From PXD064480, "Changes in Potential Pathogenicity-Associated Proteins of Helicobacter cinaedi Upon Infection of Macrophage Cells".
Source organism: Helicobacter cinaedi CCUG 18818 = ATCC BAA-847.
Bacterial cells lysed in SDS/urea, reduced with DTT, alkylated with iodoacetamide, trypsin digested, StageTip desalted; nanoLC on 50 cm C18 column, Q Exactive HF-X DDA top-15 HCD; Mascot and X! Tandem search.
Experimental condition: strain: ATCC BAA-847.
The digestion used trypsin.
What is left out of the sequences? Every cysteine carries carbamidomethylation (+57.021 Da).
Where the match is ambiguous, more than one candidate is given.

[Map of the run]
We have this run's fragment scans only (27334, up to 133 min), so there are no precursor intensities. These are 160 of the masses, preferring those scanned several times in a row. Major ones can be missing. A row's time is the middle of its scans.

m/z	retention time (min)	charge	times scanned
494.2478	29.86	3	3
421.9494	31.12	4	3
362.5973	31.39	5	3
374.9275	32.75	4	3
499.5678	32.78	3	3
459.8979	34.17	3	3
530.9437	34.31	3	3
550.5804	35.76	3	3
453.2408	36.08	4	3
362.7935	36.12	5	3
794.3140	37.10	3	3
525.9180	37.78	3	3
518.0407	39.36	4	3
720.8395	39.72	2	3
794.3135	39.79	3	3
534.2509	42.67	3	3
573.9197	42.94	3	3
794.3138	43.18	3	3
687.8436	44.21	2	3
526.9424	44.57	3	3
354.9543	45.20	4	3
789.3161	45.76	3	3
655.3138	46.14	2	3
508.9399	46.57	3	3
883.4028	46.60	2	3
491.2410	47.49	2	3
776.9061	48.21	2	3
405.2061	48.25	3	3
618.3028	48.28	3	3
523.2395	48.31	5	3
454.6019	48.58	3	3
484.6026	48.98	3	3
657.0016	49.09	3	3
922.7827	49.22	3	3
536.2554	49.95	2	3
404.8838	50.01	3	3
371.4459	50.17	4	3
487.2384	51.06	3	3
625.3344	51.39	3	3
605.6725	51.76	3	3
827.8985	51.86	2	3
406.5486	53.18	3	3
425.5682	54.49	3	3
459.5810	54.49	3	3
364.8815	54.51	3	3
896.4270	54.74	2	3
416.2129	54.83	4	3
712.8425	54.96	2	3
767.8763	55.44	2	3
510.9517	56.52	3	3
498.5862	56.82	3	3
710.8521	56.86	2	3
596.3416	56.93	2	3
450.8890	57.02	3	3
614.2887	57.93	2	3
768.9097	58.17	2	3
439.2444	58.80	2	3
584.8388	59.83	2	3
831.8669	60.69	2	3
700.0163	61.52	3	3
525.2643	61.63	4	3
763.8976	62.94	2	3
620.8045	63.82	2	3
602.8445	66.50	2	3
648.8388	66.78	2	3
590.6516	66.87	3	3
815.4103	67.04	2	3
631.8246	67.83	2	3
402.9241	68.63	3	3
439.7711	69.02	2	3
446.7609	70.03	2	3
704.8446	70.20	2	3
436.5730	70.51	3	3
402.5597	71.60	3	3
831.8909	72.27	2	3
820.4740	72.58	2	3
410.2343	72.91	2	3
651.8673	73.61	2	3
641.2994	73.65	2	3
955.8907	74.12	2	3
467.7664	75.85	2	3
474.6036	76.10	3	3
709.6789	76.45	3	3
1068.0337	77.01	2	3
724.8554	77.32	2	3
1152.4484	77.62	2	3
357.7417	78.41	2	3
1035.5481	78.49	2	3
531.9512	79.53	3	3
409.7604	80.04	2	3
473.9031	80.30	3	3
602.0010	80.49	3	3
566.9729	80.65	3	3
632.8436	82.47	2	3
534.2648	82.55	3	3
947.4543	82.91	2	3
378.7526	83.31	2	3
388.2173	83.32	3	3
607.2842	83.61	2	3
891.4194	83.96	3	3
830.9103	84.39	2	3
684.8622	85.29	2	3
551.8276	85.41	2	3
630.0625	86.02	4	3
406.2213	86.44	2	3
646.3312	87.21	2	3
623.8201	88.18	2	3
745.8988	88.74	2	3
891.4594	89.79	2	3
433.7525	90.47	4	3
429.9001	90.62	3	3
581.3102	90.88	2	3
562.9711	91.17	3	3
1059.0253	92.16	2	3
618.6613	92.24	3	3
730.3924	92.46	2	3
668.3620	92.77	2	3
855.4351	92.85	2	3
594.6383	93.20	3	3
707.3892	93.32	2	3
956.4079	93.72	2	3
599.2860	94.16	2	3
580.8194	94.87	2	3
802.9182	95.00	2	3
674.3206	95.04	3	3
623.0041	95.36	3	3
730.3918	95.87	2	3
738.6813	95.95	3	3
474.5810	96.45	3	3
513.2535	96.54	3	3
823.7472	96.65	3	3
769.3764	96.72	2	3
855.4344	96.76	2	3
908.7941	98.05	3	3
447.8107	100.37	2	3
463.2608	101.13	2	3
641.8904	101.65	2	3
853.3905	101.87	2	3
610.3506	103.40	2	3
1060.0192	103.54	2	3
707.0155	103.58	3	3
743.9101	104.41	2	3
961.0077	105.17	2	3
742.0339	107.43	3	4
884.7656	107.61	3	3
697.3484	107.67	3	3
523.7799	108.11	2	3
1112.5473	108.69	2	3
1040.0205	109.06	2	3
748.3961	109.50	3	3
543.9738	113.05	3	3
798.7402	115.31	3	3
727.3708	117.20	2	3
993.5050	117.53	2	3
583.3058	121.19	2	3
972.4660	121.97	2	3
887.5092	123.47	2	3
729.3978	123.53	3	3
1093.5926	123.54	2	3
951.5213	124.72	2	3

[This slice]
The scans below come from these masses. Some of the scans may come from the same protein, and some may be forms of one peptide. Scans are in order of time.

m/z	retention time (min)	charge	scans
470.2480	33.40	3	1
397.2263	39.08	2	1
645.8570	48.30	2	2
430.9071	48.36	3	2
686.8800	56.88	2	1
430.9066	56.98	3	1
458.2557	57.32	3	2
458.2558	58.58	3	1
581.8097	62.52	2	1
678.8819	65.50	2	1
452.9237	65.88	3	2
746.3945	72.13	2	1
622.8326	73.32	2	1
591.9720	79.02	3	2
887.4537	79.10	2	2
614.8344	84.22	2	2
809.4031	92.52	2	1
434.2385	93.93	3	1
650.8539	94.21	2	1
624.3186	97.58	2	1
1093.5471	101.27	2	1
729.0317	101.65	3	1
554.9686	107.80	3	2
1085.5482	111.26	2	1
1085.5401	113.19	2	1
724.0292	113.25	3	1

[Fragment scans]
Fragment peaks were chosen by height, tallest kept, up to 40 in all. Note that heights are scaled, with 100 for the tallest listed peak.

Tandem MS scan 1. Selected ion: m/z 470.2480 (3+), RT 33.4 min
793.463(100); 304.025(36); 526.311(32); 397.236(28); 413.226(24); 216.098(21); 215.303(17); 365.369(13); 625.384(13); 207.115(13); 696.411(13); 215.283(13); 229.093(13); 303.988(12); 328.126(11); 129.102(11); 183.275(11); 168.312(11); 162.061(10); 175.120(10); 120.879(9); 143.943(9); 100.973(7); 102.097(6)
Peak identities: y1 175.120 | y3 413.226 | y3++ 207.115 | y4 526.311 | y5 625.384 | y6 696.411 | y7 793.463 | y7++ 397.236 | b2 216.098 | internal NN 229.093
Likeliest peptide: NTTNNAPAVIHTR (0.99)
Protein: Fumarate hydratase (HCBAA847_0869, A0AAI8MND8)

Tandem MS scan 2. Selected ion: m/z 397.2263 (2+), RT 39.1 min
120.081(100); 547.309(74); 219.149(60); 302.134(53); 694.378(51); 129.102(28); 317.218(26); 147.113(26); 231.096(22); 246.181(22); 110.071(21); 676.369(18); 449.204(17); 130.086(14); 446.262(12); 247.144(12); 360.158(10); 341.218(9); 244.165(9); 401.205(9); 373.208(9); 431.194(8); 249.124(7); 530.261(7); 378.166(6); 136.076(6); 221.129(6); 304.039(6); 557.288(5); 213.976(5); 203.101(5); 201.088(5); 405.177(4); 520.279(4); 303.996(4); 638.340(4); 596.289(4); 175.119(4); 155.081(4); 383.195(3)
Peak identities: y1 147.113 | y2 246.181 | y3 317.218 | y4 446.262 | y5 547.309 | y6 694.378 | b2 247.144 | y1-H2O 129.102 | y1-NH3 130.086 | y6-H2O 676.369 | b5-H2O 530.261 | a2 219.149 | internal EA 201.088 | internal TE-CO 203.101 | internal FT-CO 221.129 | internal TE 231.096 | internal FT 249.124 | internal TEA 302.134 | internal FTE-H2O 360.158 | internal FTE 378.166 | internal TEAV 401.205 | internal FTEA 449.204 | F immonium 120.081
Likeliest peptide: VFTEAVK (0.99)
Protein: Fumarate hydratase (HCBAA847_0869, A0AAI8MND8)

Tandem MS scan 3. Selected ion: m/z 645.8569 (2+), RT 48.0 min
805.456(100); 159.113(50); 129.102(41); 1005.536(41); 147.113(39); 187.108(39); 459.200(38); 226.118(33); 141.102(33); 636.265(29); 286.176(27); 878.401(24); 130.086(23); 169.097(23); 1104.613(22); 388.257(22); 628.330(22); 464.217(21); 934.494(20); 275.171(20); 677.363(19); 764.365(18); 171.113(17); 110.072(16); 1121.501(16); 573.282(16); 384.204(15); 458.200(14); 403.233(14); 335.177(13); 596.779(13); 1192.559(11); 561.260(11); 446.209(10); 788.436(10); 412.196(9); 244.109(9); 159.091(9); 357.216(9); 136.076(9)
Peak identities: y1 147.113 | y6 805.456 | y6++ 403.233 | y7 934.494 | y8 1005.536 | y9 1104.613 | b2 187.108 | b3 286.176 | b4 357.216 | y1-H2O 129.102 | y1-NH3 130.086 | y6-NH3 788.436 | b2-H2O 169.097 | a2 159.113 | internal VA 171.113 | Y immonium 136.076
Likeliest peptide: SVVAEPLYERK (0.99)
Protein: Fumarate hydratase (HCBAA847_0869, A0AAI8MND8)

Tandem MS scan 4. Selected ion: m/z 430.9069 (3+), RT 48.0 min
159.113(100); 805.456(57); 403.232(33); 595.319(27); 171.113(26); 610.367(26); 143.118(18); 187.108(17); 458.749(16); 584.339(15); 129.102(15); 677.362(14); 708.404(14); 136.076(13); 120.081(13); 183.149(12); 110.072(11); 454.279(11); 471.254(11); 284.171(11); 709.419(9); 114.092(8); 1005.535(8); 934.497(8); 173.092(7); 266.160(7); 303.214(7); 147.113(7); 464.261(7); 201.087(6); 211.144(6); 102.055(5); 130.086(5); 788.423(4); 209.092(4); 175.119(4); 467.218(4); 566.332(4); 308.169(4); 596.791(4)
The same neutral mass as scan 3, at another charge and at about the same time. Recurring here: scan 3's b2, y1, y6, y6++, y7 and y8.
Peak identities: y1 147.113 | y2 303.214 | y4 595.319 | y5 708.404 | y6 805.456 | y6++ 403.232 | y7 934.497 | y8 1005.535 | b2 187.108 | y1-H2O 129.102 | y1-NH3 130.086 | y6-NH3 788.423 | y7-H2O++ 458.749 | a2 159.113 | internal VA-CO 143.118 | internal VA 171.113 | internal AE-CO 173.092 | internal PL-CO 183.149 | internal AE 201.087 | internal PL 211.144 | E immonium 102.055 | Y immonium 136.076
Likeliest peptide: SVVAEPLYERK (0.99)
Protein: Fumarate hydratase (HCBAA847_0869, A0AAI8MND8)
Likely interfering peptide: NKVEIVGVGLHK (3+), giving y2 284.171 | y4 454.279 | b4 471.254 | b5 584.339 | y6 610.367

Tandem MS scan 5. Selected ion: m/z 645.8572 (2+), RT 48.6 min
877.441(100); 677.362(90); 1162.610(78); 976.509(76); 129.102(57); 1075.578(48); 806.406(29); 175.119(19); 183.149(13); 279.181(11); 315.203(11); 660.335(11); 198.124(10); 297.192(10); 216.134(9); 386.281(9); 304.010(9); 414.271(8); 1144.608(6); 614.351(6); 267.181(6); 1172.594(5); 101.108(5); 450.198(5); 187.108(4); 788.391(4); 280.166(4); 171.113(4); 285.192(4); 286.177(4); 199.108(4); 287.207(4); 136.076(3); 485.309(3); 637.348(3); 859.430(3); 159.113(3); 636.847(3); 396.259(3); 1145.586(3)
Peak identities: y1 175.119 | y5 677.362 | y6 806.406 | y7 877.441 | y8 976.509 | y9 1075.578 | y10 1162.610 | b2 216.134 | b3 315.203 | b4 414.271 | b5 485.309 | b6 614.351 | y3-NH3 450.198 | y5-NH3 660.335 | y6-H2O 788.391 | y7-H2O 859.430 | y10-H2O 1144.608 | y10-NH3 1145.586 | b2-H2O 198.124 | b2-NH3 199.108 | b3-H2O 297.192 | b4-H2O 396.259 | a1 101.108 | a3 287.207 | parent-H2O++ 636.847 | parent-NH3++ 637.348 | internal SV-CO 159.113 | internal VA 171.113 | internal SV 187.108 | internal SVV 286.177 | Y immonium 136.076
Likeliest peptide: KSVVAEPLYER (0.99)
Protein: Fumarate hydratase (HCBAA847_0869, A0AAI8MND8)

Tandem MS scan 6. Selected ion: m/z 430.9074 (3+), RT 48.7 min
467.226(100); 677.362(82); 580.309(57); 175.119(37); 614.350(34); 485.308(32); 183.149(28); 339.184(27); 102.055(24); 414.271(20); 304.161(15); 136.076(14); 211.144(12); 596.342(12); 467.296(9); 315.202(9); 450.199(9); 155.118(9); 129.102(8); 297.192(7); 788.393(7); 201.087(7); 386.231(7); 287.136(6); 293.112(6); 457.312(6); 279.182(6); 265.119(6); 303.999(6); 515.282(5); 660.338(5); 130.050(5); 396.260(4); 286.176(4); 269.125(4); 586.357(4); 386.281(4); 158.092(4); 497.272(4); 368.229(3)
The same neutral mass as scan 5, at another charge and at about the same time. Shared peaks include scan 5's b3, b4, b5, b6, y1 and y5.
Peak identities: y1 175.119 | y2 304.161 | y3 467.226 | y4 580.309 | y5 677.362 | y5++ 339.184 | b3 315.202 | b4 414.271 | b5 485.308 | b6 614.350 | y1-NH3 158.092 | y2-NH3 287.136 | y3-NH3 450.199 | y5-NH3 660.338 | y6-H2O 788.393 | b3-H2O 297.192 | b4-H2O 396.260 | b5-H2O 467.296 | b6-H2O 596.342 | a5 457.312 | a6 586.357 | internal PL-CO 183.149 | internal AE 201.087 | internal PL 211.144 | internal YE-CO 265.119 | internal SVV 286.176 | internal YE 293.112 | E immonium 102.055 | Y immonium 136.076
Likeliest peptide: KSVVAEPLYER (0.99)
Protein: Fumarate hydratase (HCBAA847_0869, A0AAI8MND8)

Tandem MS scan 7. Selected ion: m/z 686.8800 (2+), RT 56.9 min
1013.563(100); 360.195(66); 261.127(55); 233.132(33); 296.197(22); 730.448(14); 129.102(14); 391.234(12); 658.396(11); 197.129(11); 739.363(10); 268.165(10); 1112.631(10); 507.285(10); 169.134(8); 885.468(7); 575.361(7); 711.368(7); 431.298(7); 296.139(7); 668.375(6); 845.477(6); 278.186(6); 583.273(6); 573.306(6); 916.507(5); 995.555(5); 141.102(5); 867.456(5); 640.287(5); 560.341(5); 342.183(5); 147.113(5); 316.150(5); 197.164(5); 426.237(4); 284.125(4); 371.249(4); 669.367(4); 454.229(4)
Peak identities: y1 147.113 | y4 431.298 | y5 560.341 | y7 730.448 | y8 845.477 | y9 916.507 | y10 1013.563 | y10++ 507.285 | y11 1112.631 | b2 261.127 | b3 360.195 | y1-H2O 129.102 | y10-H2O 995.555 | b2-CH4SO 197.129 | b3-CH4SO 296.197 | b3-H2O 342.183 | a2 233.132 | internal VPA 268.165 | internal PAD 284.125 | internal PADGI 454.229 | internal PADGIE 583.273
Likeliest peptide: M[Oxidation]LVPADGIEGVKK (0.99)
Protein: Fumarate hydratase (HCBAA847_0869, A0AAI8MND8)

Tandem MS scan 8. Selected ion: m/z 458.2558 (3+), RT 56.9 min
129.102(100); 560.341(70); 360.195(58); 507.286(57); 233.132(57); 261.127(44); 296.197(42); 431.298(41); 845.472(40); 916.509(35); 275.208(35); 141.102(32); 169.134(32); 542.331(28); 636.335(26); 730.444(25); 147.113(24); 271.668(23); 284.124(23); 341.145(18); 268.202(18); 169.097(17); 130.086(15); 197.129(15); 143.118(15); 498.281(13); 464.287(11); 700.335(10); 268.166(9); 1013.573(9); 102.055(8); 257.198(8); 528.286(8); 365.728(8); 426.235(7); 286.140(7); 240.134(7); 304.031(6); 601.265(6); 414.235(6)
The same neutral mass as scan 7, in a different charge state and at about the same time. Shared peaks include scan 7's y1, y4, y5, y7, y8, y9, y10 and y10++.
Peak identities: y1 147.113 | y2 275.208 | y4 431.298 | y5 560.341 | y7 730.444 | y7++ 365.728 | y8 845.472 | y9 916.509 | y10 1013.573 | y10++ 507.286 | b2 261.127 | b3 360.195 | b5 528.286 | b7 700.335 | y1-H2O 129.102 | y1-NH3 130.086 | y2-H2O 257.198 | y5-H2O 542.331 | y5-H2O++ 271.668 | y8-H2O++ 414.235 | y10-H2O++ 498.281 | b2-CH4SO 197.129 | b3-CH4SO 296.197 | b5-CH4SO 464.287 | b7-CH4SO 636.335 | a2 233.132 | internal PA-CO 141.102 | internal PA 169.097 | internal VPA 268.166 | internal PAD 284.124 | internal DGI 286.140 | internal PADG 341.145 | E immonium 102.055
Likeliest peptide: M[Oxidation]LVPADGIEGVKK (0.99)
Protein: Fumarate hydratase (HCBAA847_0869, A0AAI8MND8)

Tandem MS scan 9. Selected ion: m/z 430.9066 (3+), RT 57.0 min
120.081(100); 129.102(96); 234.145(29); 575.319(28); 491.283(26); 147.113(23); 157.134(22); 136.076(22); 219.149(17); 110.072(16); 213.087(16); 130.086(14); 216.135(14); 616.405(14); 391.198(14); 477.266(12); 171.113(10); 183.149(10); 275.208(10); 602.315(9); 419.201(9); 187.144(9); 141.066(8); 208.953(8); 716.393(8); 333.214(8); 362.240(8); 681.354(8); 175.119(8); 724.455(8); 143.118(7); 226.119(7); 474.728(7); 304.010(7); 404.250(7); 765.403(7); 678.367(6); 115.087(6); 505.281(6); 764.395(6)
Peak identities: y1 147.113 | y2 234.145 | y3 333.214 | y4 404.250 | y5 491.283 | y7 716.393 | b5 575.319 | y1-H2O 129.102 | y1-NH3 130.086 | y2-H2O 216.135 | y6-NH3 602.315 | a2 157.134 | internal AV-CO 143.118 | internal AV 171.113 | internal DP 213.087 | internal PQ 226.119 | internal KFD 391.198 | F immonium 120.081
Likeliest peptide: ALKFDPQSAVSK (0.90)

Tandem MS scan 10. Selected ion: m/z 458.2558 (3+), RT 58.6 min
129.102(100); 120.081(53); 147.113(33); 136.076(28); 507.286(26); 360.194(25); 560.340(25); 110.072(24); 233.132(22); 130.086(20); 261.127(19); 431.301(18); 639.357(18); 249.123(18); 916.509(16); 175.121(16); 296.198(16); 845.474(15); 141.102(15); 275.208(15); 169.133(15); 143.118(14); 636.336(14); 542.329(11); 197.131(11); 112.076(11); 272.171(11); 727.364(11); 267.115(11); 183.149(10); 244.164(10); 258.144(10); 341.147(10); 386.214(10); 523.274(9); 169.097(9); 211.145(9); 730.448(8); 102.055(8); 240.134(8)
The same precursor as scan 8, but 2 min later. Shared peaks include scan 8's y1, y2, y4, y5, y7, y8, y9 and y10++.
Peak identities: y1 147.113 | y2 275.208 | y4 431.301 | y5 560.340 | y7 730.448 | y8 845.474 | y9 916.509 | y10++ 507.286 | b2 261.127 | b3 360.194 | y1-H2O 129.102 | y1-NH3 130.086 | y5-H2O 542.329 | b3-CH4SO 296.198 | b7-CH4SO 636.336 | a2 233.132 | internal PADG 341.147 | E immonium 102.055
Likeliest peptide: M[Oxidation]LVPADGIEGVKK (0.99)
Protein: Fumarate hydratase (HCBAA847_0869, A0AAI8MND8)

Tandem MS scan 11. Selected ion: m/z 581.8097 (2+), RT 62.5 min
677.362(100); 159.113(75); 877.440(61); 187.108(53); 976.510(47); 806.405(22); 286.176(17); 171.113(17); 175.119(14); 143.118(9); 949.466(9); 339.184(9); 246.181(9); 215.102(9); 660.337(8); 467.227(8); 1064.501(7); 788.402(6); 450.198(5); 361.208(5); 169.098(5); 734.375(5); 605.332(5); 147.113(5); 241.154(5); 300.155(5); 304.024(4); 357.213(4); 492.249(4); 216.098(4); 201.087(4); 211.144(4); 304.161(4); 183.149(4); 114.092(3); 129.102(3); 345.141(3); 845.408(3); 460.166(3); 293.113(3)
Against scan 4, the neutral mass is about 128.09 Da lighter. Shared peaks include scan 4's b2. Moved by the same mass, divided by the ion's charge: scan 4's y2 to 175.119 (y1 here), y4 to 467.227 (y3 here), y6 to 677.362 (y5 here), y6++ to 339.184 (y5++ here), y7 to 806.405 (y6 here).
Peak identities: y1 175.119 | y2 304.161 | y3 467.227 | y5 677.362 | y5++ 339.184 | y6 806.405 | y7 877.440 | y8 976.510 | b2 187.108 | b3 286.176 | b4 357.213 | y3-NH3 450.198 | y5-NH3 660.337 | b2-H2O 169.098 | a2 159.113 | internal VA-CO 143.118 | internal VA 171.113 | internal PL-CO 183.149 | internal AE 201.087 | internal PL 211.144 | internal YE 293.113 | internal VAE 300.155
Likeliest peptide: SVVAEPLYER (0.99)
Protein: Fumarate hydratase (HCBAA847_0869, A0AAI8MND8)
Likely interfering peptide: VDSQELMDVK (2+), giving y1 147.113 | b2 215.102 | y2 246.181 | y3 361.208 | y4 492.249 | y5 605.332 | y6 734.375 | y8 949.466

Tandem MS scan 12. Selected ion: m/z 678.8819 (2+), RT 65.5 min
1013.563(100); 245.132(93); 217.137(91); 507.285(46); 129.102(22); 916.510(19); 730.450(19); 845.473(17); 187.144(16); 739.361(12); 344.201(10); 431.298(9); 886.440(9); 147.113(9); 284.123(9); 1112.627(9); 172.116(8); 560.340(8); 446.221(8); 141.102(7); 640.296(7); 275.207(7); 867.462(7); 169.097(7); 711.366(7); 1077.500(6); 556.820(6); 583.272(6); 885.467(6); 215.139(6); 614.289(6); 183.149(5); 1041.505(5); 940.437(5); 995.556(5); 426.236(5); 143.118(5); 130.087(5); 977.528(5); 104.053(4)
Against scan 7, the neutral mass is about 16.00 Da lighter. Recurring here: scan 7's y4, y5, y7, y8, y9, y10, y10++ and y11. Shifted by that mass: scan 7's b2 to 245.132, b3 to 344.201.
Peak identities: y1 147.113 | y2 275.207 | y4 431.298 | y5 560.340 | y7 730.450 | y8 845.473 | y9 916.510 | y10 1013.563 | y10++ 507.285 | y11 1112.627 | y11++ 556.820 | b2 245.132 | b3 344.201 | y1-H2O 129.102 | y1-NH3 130.087 | y10-H2O 995.556 | a2 217.137 | internal PA-CO 141.102 | internal PA 169.097 | internal PAD 284.123 | internal PADGIE 583.272 | M immonium 104.053
Likeliest peptide: MLVPADGIEGVKK (0.99)
Protein: Fumarate hydratase (HCBAA847_0869, A0AAI8MND8)
Likely interfering peptide: VREGGDSGKPIAFFEPDSK (3+), giving y4 446.221 | b6 614.289 | b9 886.440 | y8 940.437

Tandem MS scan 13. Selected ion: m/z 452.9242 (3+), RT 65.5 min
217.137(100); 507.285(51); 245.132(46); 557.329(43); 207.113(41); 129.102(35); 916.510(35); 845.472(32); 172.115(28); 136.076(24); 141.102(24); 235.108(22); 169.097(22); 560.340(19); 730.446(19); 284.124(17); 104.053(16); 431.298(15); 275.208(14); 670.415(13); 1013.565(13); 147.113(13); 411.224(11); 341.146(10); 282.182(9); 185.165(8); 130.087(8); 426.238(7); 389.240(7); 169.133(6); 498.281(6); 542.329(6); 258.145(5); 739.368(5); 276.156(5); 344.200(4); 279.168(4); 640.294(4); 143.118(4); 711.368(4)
The same neutral mass as scan 12, at another charge and at about the same time. Shared peaks include that scan's y2, y4, y5, y7, y8, y9, y10 and y10++.
Peak identities: y1 147.113 | y2 275.208 | y4 431.298 | y5 560.340 | y7 730.446 | y8 845.472 | y9 916.510 | y10 1013.565 | y10++ 507.285 | b2 245.132 | b3 344.200 | y1-H2O 129.102 | y1-NH3 130.087 | y5-H2O 542.329 | y10-H2O++ 498.281 | a2 217.137 | internal PA-CO 141.102 | internal PA 169.097 | internal PAD 284.124 | internal PADG 341.146 | M immonium 104.053
Likeliest peptide: MLVPADGIEGVKK (0.99)
Protein: Fumarate hydratase (HCBAA847_0869, A0AAI8MND8)

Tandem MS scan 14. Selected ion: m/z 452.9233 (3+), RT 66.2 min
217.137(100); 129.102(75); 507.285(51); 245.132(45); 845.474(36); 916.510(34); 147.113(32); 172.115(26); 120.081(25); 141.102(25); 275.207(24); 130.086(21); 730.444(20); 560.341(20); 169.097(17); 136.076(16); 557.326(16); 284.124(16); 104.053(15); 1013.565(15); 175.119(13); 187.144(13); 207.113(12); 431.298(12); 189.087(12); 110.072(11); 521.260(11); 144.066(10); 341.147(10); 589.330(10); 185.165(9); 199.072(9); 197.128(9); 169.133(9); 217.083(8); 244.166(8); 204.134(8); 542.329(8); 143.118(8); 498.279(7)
Same neutral mass as scan 12, in a different charge state. Shared peaks include that scan's y2, y4, y5, y7, y8, y9, y10 and y10++.
Peak identities: y1 147.113 | y2 275.207 | y4 431.298 | y5 560.341 | y7 730.444 | y8 845.474 | y9 916.510 | y10 1013.565 | y10++ 507.285 | b2 245.132 | y1-H2O 129.102 | y1-NH3 130.086 | y5-H2O 542.329 | y10-H2O++ 498.279 | a2 217.137 | internal PA-CO 141.102 | internal PA 169.097 | internal VP-CO 169.133 | internal VP 197.128 | internal PAD 284.124 | internal PADG 341.147 | M immonium 104.053
Likeliest peptide: MLVPADGIEGVKK (0.99)
Protein: Fumarate hydratase (HCBAA847_0869, A0AAI8MND8)

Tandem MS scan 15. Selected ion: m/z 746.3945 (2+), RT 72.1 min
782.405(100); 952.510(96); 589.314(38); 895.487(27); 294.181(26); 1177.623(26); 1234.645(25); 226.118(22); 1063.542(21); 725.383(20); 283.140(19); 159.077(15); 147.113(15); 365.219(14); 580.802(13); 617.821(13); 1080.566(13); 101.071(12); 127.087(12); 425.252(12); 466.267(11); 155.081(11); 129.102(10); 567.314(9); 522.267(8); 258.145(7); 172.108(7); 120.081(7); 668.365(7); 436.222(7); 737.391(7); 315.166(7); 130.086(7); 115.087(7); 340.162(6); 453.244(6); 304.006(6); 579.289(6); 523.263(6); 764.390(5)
Peak identities: y1 147.113 | y2 294.181 | y3 365.219 | y4 466.267 | y5 567.314 | y6 668.365 | y7 725.383 | y8 782.405 | y9 895.487 | y10 952.510 | y11 1080.566 | y12 1177.623 | y12++ 589.314 | y13 1234.645 | y13++ 617.821 | b2 159.077 | b3 258.145 | b4 315.166 | y1-H2O 129.102 | y1-NH3 130.086 | y8-H2O 764.390 | y11-NH3 1063.542 | y12-NH3++ 580.802 | b6-H2O 522.267 | b7-H2O 579.289 | parent-H2O++ 737.391 | internal GP-CO 127.087 | internal GP 155.081 | internal PQ 226.118 | internal GPQ 283.140 | internal GPQG 340.162 | internal PQGLG 453.244 | Q immonium 101.071 | F immonium 120.081
Likeliest peptide: TGVGPQGLGGTTTAFK (0.99)
Protein: Fumarate hydratase (HCBAA847_0869, A0AAI8MND8)

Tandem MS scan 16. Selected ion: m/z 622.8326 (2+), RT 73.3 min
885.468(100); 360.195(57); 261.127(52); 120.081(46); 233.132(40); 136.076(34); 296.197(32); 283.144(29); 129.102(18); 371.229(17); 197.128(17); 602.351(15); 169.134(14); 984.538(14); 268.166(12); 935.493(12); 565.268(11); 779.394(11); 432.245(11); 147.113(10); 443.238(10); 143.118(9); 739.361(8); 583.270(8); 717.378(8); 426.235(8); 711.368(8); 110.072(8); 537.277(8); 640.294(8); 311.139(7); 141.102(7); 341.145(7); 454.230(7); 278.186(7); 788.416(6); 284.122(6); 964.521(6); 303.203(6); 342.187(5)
Compared with scan 7, this peptide measures about 128.09 Da lighter. The peaks in common include scan 7's b2, b3 and y1. Shifted by that mass: scan 7's y4 to 303.203 (y3 here), y5 to 432.245 (y4 here), y7 to 602.351 (y6 here), y8 to 717.378 (y7 here), y9 to 788.416 (y8 here).
Peak identities: y1 147.113 | y3 303.203 | y4 432.245 | y6 602.351 | y7 717.378 | y8 788.416 | y9 885.468 | y9++ 443.238 | y10 984.538 | b2 261.127 | b3 360.195 | y1-H2O 129.102 | b2-CH4SO 197.128 | b3-CH4SO 296.197 | b3-H2O 342.187 | a2 233.132 | internal VPA 268.166 | internal PAD 284.122 | internal PADG 341.145 | internal PADGI 454.230 | internal PADGIE 583.270
Likeliest peptide: M[Oxidation]LVPADGIEGVK (0.99)
Protein: Fumarate hydratase (HCBAA847_0869, A0AAI8MND8)

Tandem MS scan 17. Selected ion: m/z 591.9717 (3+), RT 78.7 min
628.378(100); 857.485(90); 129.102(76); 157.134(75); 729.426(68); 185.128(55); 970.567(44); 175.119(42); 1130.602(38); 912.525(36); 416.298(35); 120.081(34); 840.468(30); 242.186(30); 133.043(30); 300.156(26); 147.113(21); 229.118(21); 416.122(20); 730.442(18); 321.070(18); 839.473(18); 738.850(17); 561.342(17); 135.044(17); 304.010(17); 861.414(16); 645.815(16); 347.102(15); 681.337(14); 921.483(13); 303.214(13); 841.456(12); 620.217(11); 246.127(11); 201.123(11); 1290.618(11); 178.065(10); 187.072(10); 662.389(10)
Peak identities: y1 175.119 | y2 303.214 | y3 416.298 | y5 628.378 | y6 729.426 | y7 857.485 | y8 970.567 | y9 1130.602 | y10++ 645.815 | y11++ 681.337 | y12++ 738.850 | b2 185.128 | y7-H2O 839.473 | a2 157.134 | internal DA 187.072 | internal ID-CO 201.123 | internal ID 229.118 | internal IK 242.186 | internal AID 300.156 | internal CC 321.070 | internal DAC 347.102 | C(cam) immonium 133.043
Likeliest peptide: LAIDACCIQTPDIKR (0.99)
Protein: Fumarate hydratase (HCBAA847_0869, A0AAI8MND8)

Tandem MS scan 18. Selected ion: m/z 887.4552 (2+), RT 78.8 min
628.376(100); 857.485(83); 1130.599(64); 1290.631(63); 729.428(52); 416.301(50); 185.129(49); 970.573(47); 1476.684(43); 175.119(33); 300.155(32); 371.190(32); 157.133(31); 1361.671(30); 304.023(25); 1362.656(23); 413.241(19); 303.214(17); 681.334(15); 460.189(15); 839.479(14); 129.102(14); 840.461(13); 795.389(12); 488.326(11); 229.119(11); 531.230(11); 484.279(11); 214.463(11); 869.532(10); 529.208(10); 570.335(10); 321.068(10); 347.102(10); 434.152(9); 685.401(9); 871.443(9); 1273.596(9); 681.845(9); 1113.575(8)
The same neutral mass as scan 17, at another charge and at about the same time. Shared peaks include scan 17's y2, y3, y5, y6, y7, y8, y9 and y11++.
Peak identities: y1 175.119 | y2 303.214 | y3 416.301 | y5 628.376 | y6 729.428 | y7 857.485 | y8 970.573 | y9 1130.599 | y10 1290.631 | y11 1361.671 | y11++ 681.334 | y12 1476.684 | y13++ 795.389 | b2 185.129 | b4 413.241 | b5 484.279 | y7-H2O 839.479 | y7-NH3 840.461 | y9-NH3 1113.575 | y10-NH3 1273.596 | a2 157.133 | internal ID 229.119 | internal AID 300.155 | internal CC 321.068 | internal DAC 347.102 | internal AIDA 371.190 | internal CCI 434.152 | internal IDAC 460.189
Likeliest peptide: LAIDACCIQTPDIKR (0.99)
Protein: Fumarate hydratase (HCBAA847_0869, A0AAI8MND8)

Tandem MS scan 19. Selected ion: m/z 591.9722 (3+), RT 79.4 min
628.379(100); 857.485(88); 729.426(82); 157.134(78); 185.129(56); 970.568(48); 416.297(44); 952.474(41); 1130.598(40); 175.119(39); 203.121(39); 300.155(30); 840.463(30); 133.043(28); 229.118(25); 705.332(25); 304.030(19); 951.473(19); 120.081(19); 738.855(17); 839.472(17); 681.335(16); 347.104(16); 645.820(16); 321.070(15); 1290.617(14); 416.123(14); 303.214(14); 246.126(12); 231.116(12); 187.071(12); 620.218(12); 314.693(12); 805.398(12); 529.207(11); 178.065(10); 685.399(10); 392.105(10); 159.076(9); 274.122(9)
Same neutral mass as scan 18, at another charge. Recurring here: that scan's y2, y3, y5, y6, y7, y8, y9 and y11++.
Peak identities: y1 175.119 | y2 303.214 | y3 416.297 | y5 628.379 | y5++ 314.693 | y6 729.426 | y7 857.485 | y8 970.568 | y9 1130.598 | y10++ 645.820 | y11++ 681.335 | y12++ 738.855 | b2 185.129 | y7-H2O 839.472 | y7-NH3 840.463 | a2 157.134 | internal DA-CO 159.076 | internal DA 187.071 | internal ID 229.118 | internal CI-CO 246.126 | internal CI 274.122 | internal AID 300.155 | internal CC 321.070 | internal DAC 347.104 | internal ACC 392.105 | C(cam) immonium 133.043
Likeliest peptide: LAIDACCIQTPDIKR (0.99)
Protein: Fumarate hydratase (HCBAA847_0869, A0AAI8MND8)

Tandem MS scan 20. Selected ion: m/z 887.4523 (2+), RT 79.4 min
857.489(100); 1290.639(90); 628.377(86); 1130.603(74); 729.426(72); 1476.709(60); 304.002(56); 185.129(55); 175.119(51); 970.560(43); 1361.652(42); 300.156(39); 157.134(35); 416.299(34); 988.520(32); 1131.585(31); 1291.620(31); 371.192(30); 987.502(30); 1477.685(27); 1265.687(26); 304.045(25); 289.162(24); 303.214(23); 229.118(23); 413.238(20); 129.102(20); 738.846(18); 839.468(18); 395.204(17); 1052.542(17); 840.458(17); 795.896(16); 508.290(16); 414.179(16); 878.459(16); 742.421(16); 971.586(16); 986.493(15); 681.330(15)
The same neutral mass as scan 17, in a different charge state. Shared peaks include that scan's y3, y5, y6, y7, y8, y9, y11++ and y12++.
Peak identities: y1 175.119 | y2 303.214 | y3 416.299 | y5 628.377 | y6 729.426 | y7 857.489 | y8 970.560 | y9 1130.603 | y10 1290.639 | y11 1361.652 | y11++ 681.330 | y12 1476.709 | y12++ 738.846 | b2 185.129 | b4 413.238 | y7-H2O 839.468 | y7-NH3 840.458 | a2 157.134 | parent-H2O++ 878.459 | internal ID 229.118 | internal AID 300.156 | internal AIDA 371.192
Likeliest peptide: LAIDACCIQTPDIKR (0.99)
Protein: Fumarate hydratase (HCBAA847_0869, A0AAI8MND8)

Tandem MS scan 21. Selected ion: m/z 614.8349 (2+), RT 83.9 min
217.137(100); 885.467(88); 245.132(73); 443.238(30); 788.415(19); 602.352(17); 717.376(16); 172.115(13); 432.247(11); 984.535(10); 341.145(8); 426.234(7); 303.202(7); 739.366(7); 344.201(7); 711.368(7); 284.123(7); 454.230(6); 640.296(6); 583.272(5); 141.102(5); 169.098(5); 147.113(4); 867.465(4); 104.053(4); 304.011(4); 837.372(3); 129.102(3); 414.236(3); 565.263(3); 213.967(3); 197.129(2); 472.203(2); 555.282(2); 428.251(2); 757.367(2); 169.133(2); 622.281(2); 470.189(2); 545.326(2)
Compared with scan 16, this peptide measures about 16.00 Da lighter. Shared peaks include that scan's y3, y4, y6, y7, y8, y9, y9++ and y10. Moved by the same mass: that scan's b2 to 245.132, b3 to 344.201.
Peak identities: y1 147.113 | y3 303.202 | y4 432.247 | y5 545.326 | y6 602.352 | y7 717.376 | y8 788.415 | y9 885.467 | y9++ 443.238 | y10 984.535 | b2 245.132 | b3 344.201 | y1-H2O 129.102 | y4-H2O 414.236 | y9-H2O 867.465 | a2 217.137 | internal PA-CO 141.102 | internal PA 169.098 | internal VP-CO 169.133 | internal VP 197.129 | internal PAD 284.123 | internal PADG 341.145 | internal PADGI 454.230 | internal PADGIE 583.272 | M immonium 104.053
Likeliest peptide: MLVPADGIEGVK (0.99)
Protein: Fumarate hydratase (HCBAA847_0869, A0AAI8MND8)

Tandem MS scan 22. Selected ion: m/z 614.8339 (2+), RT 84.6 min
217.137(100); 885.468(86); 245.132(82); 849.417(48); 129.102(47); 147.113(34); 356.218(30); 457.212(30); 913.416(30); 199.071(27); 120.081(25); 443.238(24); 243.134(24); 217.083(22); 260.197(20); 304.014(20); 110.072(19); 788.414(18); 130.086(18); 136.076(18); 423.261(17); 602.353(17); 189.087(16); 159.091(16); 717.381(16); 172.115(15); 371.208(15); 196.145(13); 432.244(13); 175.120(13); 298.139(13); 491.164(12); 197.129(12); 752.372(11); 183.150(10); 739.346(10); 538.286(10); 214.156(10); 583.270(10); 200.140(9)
The same precursor as scan 21. Shared peaks include scan 21's b2, y1, y4, y6, y7, y8, y9 and y9++.
Peak identities: y1 147.113 | y4 432.244 | y6 602.353 | y7 717.381 | y8 788.414 | y9 885.468 | y9++ 443.238 | b2 245.132 | y1-H2O 129.102 | y1-NH3 130.086 | a2 217.137 | internal VP 197.129 | internal IE 243.134 | internal PADGIE 583.270
Likeliest peptide: MLVPADGIEGVK (0.99)
Protein: Fumarate hydratase (HCBAA847_0869, A0AAI8MND8)

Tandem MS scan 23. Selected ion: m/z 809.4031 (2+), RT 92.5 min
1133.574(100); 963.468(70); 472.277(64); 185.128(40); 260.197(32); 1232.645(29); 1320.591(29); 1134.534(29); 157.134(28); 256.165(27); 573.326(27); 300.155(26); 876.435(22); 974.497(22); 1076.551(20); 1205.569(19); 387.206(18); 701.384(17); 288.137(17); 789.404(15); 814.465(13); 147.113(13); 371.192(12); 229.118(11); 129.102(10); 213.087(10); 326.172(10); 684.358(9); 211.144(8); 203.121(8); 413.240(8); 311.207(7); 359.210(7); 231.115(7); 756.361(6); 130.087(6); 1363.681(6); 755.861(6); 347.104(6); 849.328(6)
Relative to scan 20, this peptide measures about 156.10 Da lighter. Shared peaks include that scan's b2 and b4. Moved by the same mass: scan 20's y2 to 147.113 (y1 here), y3 to 260.197 (y2 here), y5 to 472.277 (y4 here), y6 to 573.326 (y5 here), y7 to 701.384 (y6 here).
Peak identities: y1 147.113 | y2 260.197 | y4 472.277 | y5 573.326 | y6 701.384 | y7 814.465 | y8 974.497 | y9 1134.534 | y10 1205.569 | y11 1320.591 | b2 185.128 | b4 413.240 | y1-H2O 129.102 | y1-NH3 130.087 | y6-NH3 684.358 | a2 157.134 | internal PD 213.087 | internal ID 229.118 | internal AID 300.155 | internal PDI 326.172 | internal DAC 347.104 | internal AIDA 371.192
Likeliest peptide: LAIDACCIQTPDIK (0.99)
Protein: Fumarate hydratase (HCBAA847_0869, A0AAI8MND8)
Likely interfering peptide: VGVMVGISSGANVAMAR (2+), giving b3 256.165 | b4 387.206 | y8 789.404 | y9 876.435 | y10 963.468 | y11 1076.551 | y12 1133.574 | y13 1232.645 | y14 1363.681

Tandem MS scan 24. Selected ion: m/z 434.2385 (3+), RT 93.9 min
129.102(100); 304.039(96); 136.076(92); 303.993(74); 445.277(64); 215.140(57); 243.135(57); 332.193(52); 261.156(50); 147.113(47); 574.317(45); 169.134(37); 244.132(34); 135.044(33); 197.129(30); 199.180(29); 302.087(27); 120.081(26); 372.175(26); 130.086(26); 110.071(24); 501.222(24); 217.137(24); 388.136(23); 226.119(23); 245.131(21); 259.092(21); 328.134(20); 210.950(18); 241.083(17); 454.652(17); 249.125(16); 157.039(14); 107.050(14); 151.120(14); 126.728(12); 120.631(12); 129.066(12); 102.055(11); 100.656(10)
Peak identities: y1 147.113 | y2 261.156 | y3 332.193 | y4 445.277 | y5 574.317 | b2 243.135 | b3 372.175 | b4 501.222 | y1-H2O 129.102 | y1-NH3 130.086 | y2-NH3 244.132 | a2 215.140 | internal EEE 388.136 | E immonium 102.055
Likeliest peptide: LEEELLEIANK (0.99)
Protein: Fumarate hydratase (HCBAA847_0869, A0AAI8MND8)

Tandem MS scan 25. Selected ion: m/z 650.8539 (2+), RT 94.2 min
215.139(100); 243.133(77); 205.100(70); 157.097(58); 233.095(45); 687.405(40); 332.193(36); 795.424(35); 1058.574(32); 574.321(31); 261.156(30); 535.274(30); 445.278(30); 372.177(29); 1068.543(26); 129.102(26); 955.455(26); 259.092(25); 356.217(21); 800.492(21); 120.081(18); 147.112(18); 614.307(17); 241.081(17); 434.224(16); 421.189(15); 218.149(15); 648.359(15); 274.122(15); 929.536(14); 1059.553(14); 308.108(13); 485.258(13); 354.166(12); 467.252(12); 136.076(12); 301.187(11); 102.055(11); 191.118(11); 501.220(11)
The same neutral mass as scan 24, at another charge and at about the same time. The peaks in common include that scan's b2, b3, b4, y1, y2, y3, y4 and y5.
Peak identities: y1 147.112 | y2 261.156 | y3 332.193 | y4 445.278 | y5 574.321 | y6 687.405 | y7 800.492 | y8 929.536 | y9 1058.574 | b2 243.133 | b3 372.177 | b4 501.220 | b5 614.307 | y1-H2O 129.102 | b3-H2O 354.166 | a2 215.139 | internal EE-H2O 241.081 | internal EE 259.092 | internal ELL 356.217 | internal EELL 485.258 | E immonium 102.055
Likeliest peptide: LEEELLEIANK (0.99)
Protein: Fumarate hydratase (HCBAA847_0869, A0AAI8MND8)

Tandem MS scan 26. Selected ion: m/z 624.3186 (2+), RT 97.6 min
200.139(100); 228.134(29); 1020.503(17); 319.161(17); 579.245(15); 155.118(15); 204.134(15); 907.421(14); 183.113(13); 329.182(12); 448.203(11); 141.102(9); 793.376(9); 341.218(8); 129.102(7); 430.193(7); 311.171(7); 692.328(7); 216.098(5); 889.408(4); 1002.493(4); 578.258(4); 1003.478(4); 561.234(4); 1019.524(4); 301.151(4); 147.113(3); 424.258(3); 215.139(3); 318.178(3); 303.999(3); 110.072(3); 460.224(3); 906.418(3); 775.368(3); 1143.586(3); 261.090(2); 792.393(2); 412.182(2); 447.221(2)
Peak identities: y1 147.113 | y2 204.134 | y3 319.161 | y4 448.203 | y5 579.245 | y6 692.328 | y7 793.376 | y8 907.421 | y9 1020.503 | b2 228.134 | b3 341.218 | y1-H2O 129.102 | y3-H2O 301.151 | y4-H2O 430.193 | y5-H2O 561.234 | y7-H2O 775.368 | y8-H2O 889.408 | y9-H2O 1002.493 | y9-NH3 1003.478 | a2 200.139 | internal TL 215.139 | internal NT 216.098 | internal ME 261.090 | internal LNT-H2O 311.171 | internal LNT 329.182 | internal NTLM 460.224
Likeliest peptide: NILNTLMEN[Deamidated]GK (0.98)
Protein: Fumarate hydratase (HCBAA847_0869, A0AAI8MND8)

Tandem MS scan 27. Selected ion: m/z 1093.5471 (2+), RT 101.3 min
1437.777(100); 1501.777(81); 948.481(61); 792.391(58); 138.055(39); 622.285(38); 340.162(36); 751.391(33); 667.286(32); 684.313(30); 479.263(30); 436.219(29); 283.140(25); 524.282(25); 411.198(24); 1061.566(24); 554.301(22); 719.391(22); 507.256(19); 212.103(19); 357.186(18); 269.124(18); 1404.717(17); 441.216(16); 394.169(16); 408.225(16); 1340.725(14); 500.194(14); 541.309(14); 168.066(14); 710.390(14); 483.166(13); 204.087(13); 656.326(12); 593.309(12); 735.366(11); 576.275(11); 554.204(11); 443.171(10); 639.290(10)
Peak identities: y6 622.285 | y7 735.366 | y8 792.391 | y10 948.481 | y11 1061.566 | y14 1404.717 | y15 1501.777 | y15++ 751.391 | b6 524.282 | b7 684.313 | y14-CH4SO 1340.725 | y15-CH4SO 1437.777 | y15-CH4SO++ 719.391 | b5-NH3 436.219 | b6-NH3 507.256 | b7-NH3 667.286 | internal PN 212.103 | internal GPN 269.124 | internal PNA 283.140 | internal AGPN 340.162 | internal PPM[Oxidation]V 441.216 | internal PNAC 443.171 | internal PPM[Oxidation]VI 554.301
Likeliest peptide: LAGPNACPPM[Oxidation]VIGVGIGGTMEK isolated at M+1 (0.90)
Protein: Fumarate hydratase (HCBAA847_0869, A0AAI8MND8)

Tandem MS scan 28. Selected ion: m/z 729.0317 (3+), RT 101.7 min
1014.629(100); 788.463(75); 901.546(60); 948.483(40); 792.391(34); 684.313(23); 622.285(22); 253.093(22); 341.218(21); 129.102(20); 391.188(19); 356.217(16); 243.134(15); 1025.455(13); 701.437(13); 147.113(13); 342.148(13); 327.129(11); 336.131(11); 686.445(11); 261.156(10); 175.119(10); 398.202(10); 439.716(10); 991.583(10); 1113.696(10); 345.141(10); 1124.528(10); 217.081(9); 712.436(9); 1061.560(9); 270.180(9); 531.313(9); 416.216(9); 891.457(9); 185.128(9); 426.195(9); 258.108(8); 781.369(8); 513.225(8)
Peak identities: y1 147.113 | y6 622.285 | y8 792.391 | y9 891.457 | y10 948.483 | y11 1061.560 | b2 185.128 | b7 684.313 | b8 781.369 | b10 1025.455 | b11 1124.528 | y1-H2O 129.102 | internal VIG 270.180 | internal PPM[Oxidation] 342.148
Likeliest peptide: LAGPNACPPM[Oxidation]VIGVGIGGTMEK (0.90)
Protein: Fumarate hydratase (HCBAA847_0869, A0AAI8MND8)
Likely interfering peptide: AGESVLISGTILAAR (2+), giving y1 175.119 | b3 258.108 | b4 345.141 | y8 788.463 | y9 901.546 | y10 1014.629 | y11 1113.696

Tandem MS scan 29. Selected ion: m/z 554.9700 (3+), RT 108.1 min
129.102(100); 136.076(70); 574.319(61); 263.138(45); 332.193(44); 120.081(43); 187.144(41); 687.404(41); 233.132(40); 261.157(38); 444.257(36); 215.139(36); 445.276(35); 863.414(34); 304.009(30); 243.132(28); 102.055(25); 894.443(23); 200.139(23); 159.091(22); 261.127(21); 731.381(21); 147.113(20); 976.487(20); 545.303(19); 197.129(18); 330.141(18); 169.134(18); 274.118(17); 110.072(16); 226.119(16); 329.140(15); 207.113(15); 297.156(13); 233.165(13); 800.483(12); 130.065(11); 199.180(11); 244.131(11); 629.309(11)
Against scan 24, this peptide measures about 362.19 Da heavier. Shared peaks include scan 24's y1, y2, y3, y4 and y5. Shifted by that mass: that scan's b4 to 863.414 (b7 here).
Peak identities: y1 147.113 | y2 261.157 | y3 332.193 | y4 445.276 | y5 574.319 | y6 687.404 | y7 800.483 | b7 863.414 | y1-H2O 129.102 | y2-NH3 244.131 | a2 207.113 | E immonium 102.055 | Y immonium 136.076
Likeliest peptide: YAKLEEELLEIANK (0.99)
Protein: Fumarate hydratase (HCBAA847_0869, A0AAI8MND8)

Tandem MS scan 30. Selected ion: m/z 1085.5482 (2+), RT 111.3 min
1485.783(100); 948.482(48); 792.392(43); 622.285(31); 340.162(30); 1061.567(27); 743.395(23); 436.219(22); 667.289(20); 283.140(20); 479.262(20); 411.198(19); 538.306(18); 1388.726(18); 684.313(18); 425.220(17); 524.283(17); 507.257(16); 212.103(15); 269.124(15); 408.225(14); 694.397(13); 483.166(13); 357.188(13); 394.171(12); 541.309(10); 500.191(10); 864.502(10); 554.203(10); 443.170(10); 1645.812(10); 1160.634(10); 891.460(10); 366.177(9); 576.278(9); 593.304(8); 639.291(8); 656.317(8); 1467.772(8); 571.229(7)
Peak identities: y6 622.285 | y8 792.392 | y9 891.460 | y10 948.482 | y11 1061.567 | y12 1160.634 | y14 1388.726 | y15 1485.783 | y15++ 743.395 | y16 1645.812 | b6 524.283 | b7 684.313 | y15-H2O 1467.772 | b5-NH3 436.219 | b6-NH3 507.257 | b7-NH3 667.289 | a7 656.317 | internal PN 212.103 | internal GPN 269.124 | internal PNA 283.140 | internal AGPN 340.162 | internal PPMV 425.220 | internal PNAC 443.170 | internal PPMVI 538.306
Likeliest peptide: LAGPNACPPMVIGVGIGGTMEK isolated at M+1 (0.90)
Protein: Fumarate hydratase (HCBAA847_0869, A0AAI8MND8)

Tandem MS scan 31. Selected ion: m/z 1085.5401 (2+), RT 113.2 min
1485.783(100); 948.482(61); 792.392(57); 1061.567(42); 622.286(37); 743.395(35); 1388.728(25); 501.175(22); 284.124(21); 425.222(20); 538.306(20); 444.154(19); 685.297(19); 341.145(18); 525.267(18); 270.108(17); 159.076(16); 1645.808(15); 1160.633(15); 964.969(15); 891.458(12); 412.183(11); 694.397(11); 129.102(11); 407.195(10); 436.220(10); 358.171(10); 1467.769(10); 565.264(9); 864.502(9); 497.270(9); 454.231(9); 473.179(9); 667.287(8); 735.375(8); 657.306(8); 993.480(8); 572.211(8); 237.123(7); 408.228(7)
Against scan 28, this peptide measures about 15.01 Da lighter. Shared peaks include that scan's y6, y8, y9, y10 and y11.
Peak identities: y3 407.195 | y5 565.264 | y6 622.286 | y7 735.375 | y8 792.392 | y9 891.458 | y10 948.482 | y11 1061.567 | y12 1160.633 | y14 1388.728 | y15 1485.783 | y15++ 743.395 | y16 1645.808 | y19++ 964.969 | y20++ 993.480 | b5 454.231 | b6 525.267 | b7 685.297 | y1-H2O 129.102 | y15-H2O 1467.769 | b5-H2O 436.220 | b7-H2O 667.287 | a6 497.270 | a7 657.306 | internal GT 159.076 | internal GPN[Deamidated] 270.108 | internal PN[Deamidated]A 284.124 | internal AGPN[Deamidated] 341.145 | internal PPMV 425.222 | internal PN[Deamidated]AC 444.154 | internal PPMVI 538.306
Likeliest peptide: LAGPN[Deamidated]ACPPMVIGVGIGGTMEK (0.98)
Protein: Fumarate hydratase (HCBAA847_0869, A0AAI8MND8)

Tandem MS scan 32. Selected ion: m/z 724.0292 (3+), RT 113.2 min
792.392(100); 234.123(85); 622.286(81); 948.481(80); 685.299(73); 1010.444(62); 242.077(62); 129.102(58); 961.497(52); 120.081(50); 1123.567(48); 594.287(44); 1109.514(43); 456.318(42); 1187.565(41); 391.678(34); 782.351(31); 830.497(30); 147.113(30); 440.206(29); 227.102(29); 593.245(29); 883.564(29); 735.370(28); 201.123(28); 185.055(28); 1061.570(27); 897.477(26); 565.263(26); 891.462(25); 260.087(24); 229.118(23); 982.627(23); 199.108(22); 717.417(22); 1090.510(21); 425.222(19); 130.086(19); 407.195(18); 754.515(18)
The same neutral mass as scan 31, in a different charge state and at about the same time. Recurring here: scan 31's y3, y5, y6, y7, y8, y9, y10 and y11.
Peak identities: y1 147.113 | y3 407.195 | y5 565.263 | y6 622.286 | y7 735.370 | y8 792.392 | y9 891.462 | y10 948.481 | y11 1061.570 | b7 685.299 | b8 782.351 | b10 1010.444 | b11 1109.514 | y1-H2O 129.102 | y1-NH3 130.086 | internal PPMV 425.222
Likeliest peptide: LAGPN[Deamidated]ACPPMVIGVGIGGTMEK (0.90)
Protein: Fumarate hydratase (HCBAA847_0869, A0AAI8MND8)

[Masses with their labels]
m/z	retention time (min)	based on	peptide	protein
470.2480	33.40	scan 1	NTTNNAPAVIHTR	Fumarate hydratase (A0AAI8MND8)
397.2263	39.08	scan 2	VFTEAVK	Fumarate hydratase (A0AAI8MND8)
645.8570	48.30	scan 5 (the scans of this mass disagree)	KSVVAEPLYER	Fumarate hydratase (A0AAI8MND8)
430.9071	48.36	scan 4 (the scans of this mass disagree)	SVVAEPLYERK	Fumarate hydratase (A0AAI8MND8)
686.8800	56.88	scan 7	M[Oxidation]LVPADGIEGVKK	Fumarate hydratase (A0AAI8MND8)
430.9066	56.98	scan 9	ALKFDPQSAVSK	-
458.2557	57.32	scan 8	M[Oxidation]LVPADGIEGVKK	Fumarate hydratase (A0AAI8MND8)
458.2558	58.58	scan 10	M[Oxidation]LVPADGIEGVKK	Fumarate hydratase (A0AAI8MND8)
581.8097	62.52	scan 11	SVVAEPLYER	Fumarate hydratase (A0AAI8MND8)
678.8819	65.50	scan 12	MLVPADGIEGVKK	Fumarate hydratase (A0AAI8MND8)
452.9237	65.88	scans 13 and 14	MLVPADGIEGVKK	Fumarate hydratase (A0AAI8MND8)
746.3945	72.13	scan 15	TGVGPQGLGGTTTAFK	Fumarate hydratase (A0AAI8MND8)
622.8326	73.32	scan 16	M[Oxidation]LVPADGIEGVK	Fumarate hydratase (A0AAI8MND8)
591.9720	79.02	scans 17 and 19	LAIDACCIQTPDIKR	Fumarate hydratase (A0AAI8MND8)
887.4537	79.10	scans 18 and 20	LAIDACCIQTPDIKR	Fumarate hydratase (A0AAI8MND8)
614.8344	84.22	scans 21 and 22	MLVPADGIEGVK	Fumarate hydratase (A0AAI8MND8)
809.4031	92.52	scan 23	LAIDACCIQTPDIK	Fumarate hydratase (A0AAI8MND8)
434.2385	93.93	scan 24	LEEELLEIANK	Fumarate hydratase (A0AAI8MND8)
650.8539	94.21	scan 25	LEEELLEIANK	Fumarate hydratase (A0AAI8MND8)
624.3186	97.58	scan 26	NILNTLMEN[Deamidated]GK	Fumarate hydratase (A0AAI8MND8)
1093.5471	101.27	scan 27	LAGPNACPPM[Oxidation]VIGVGIGGTMEK isolated at M+1	Fumarate hydratase (A0AAI8MND8)
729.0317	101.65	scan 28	LAGPNACPPM[Oxidation]VIGVGIGGTMEK	Fumarate hydratase (A0AAI8MND8)
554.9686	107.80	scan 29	YAKLEEELLEIANK	Fumarate hydratase (A0AAI8MND8)
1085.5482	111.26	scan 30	LAGPNACPPMVIGVGIGGTMEK isolated at M+1	Fumarate hydratase (A0AAI8MND8)
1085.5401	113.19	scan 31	LAGPN[Deamidated]ACPPMVIGVGIGGTMEK	Fumarate hydratase (A0AAI8MND8)
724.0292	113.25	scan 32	LAGPN[Deamidated]ACPPMVIGVGIGGTMEK	Fumarate hydratase (A0AAI8MND8)

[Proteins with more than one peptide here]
- Scans 1, 2, 3, 4, 5, 6, 7, 8, 10, 11, 12, 13, 14, 15, 16, 17, 18, 19, 20, 21, 22, 23, 24, 25, 26, 27, 28, 29, 30, 31 and 32: 14 peptides of Fumarate hydratase (HCBAA847_0869, A0AAI8MND8). These scans cover residues 16-30, 46-56, 108-132, 158-199 and 221-250 of its 281 residues.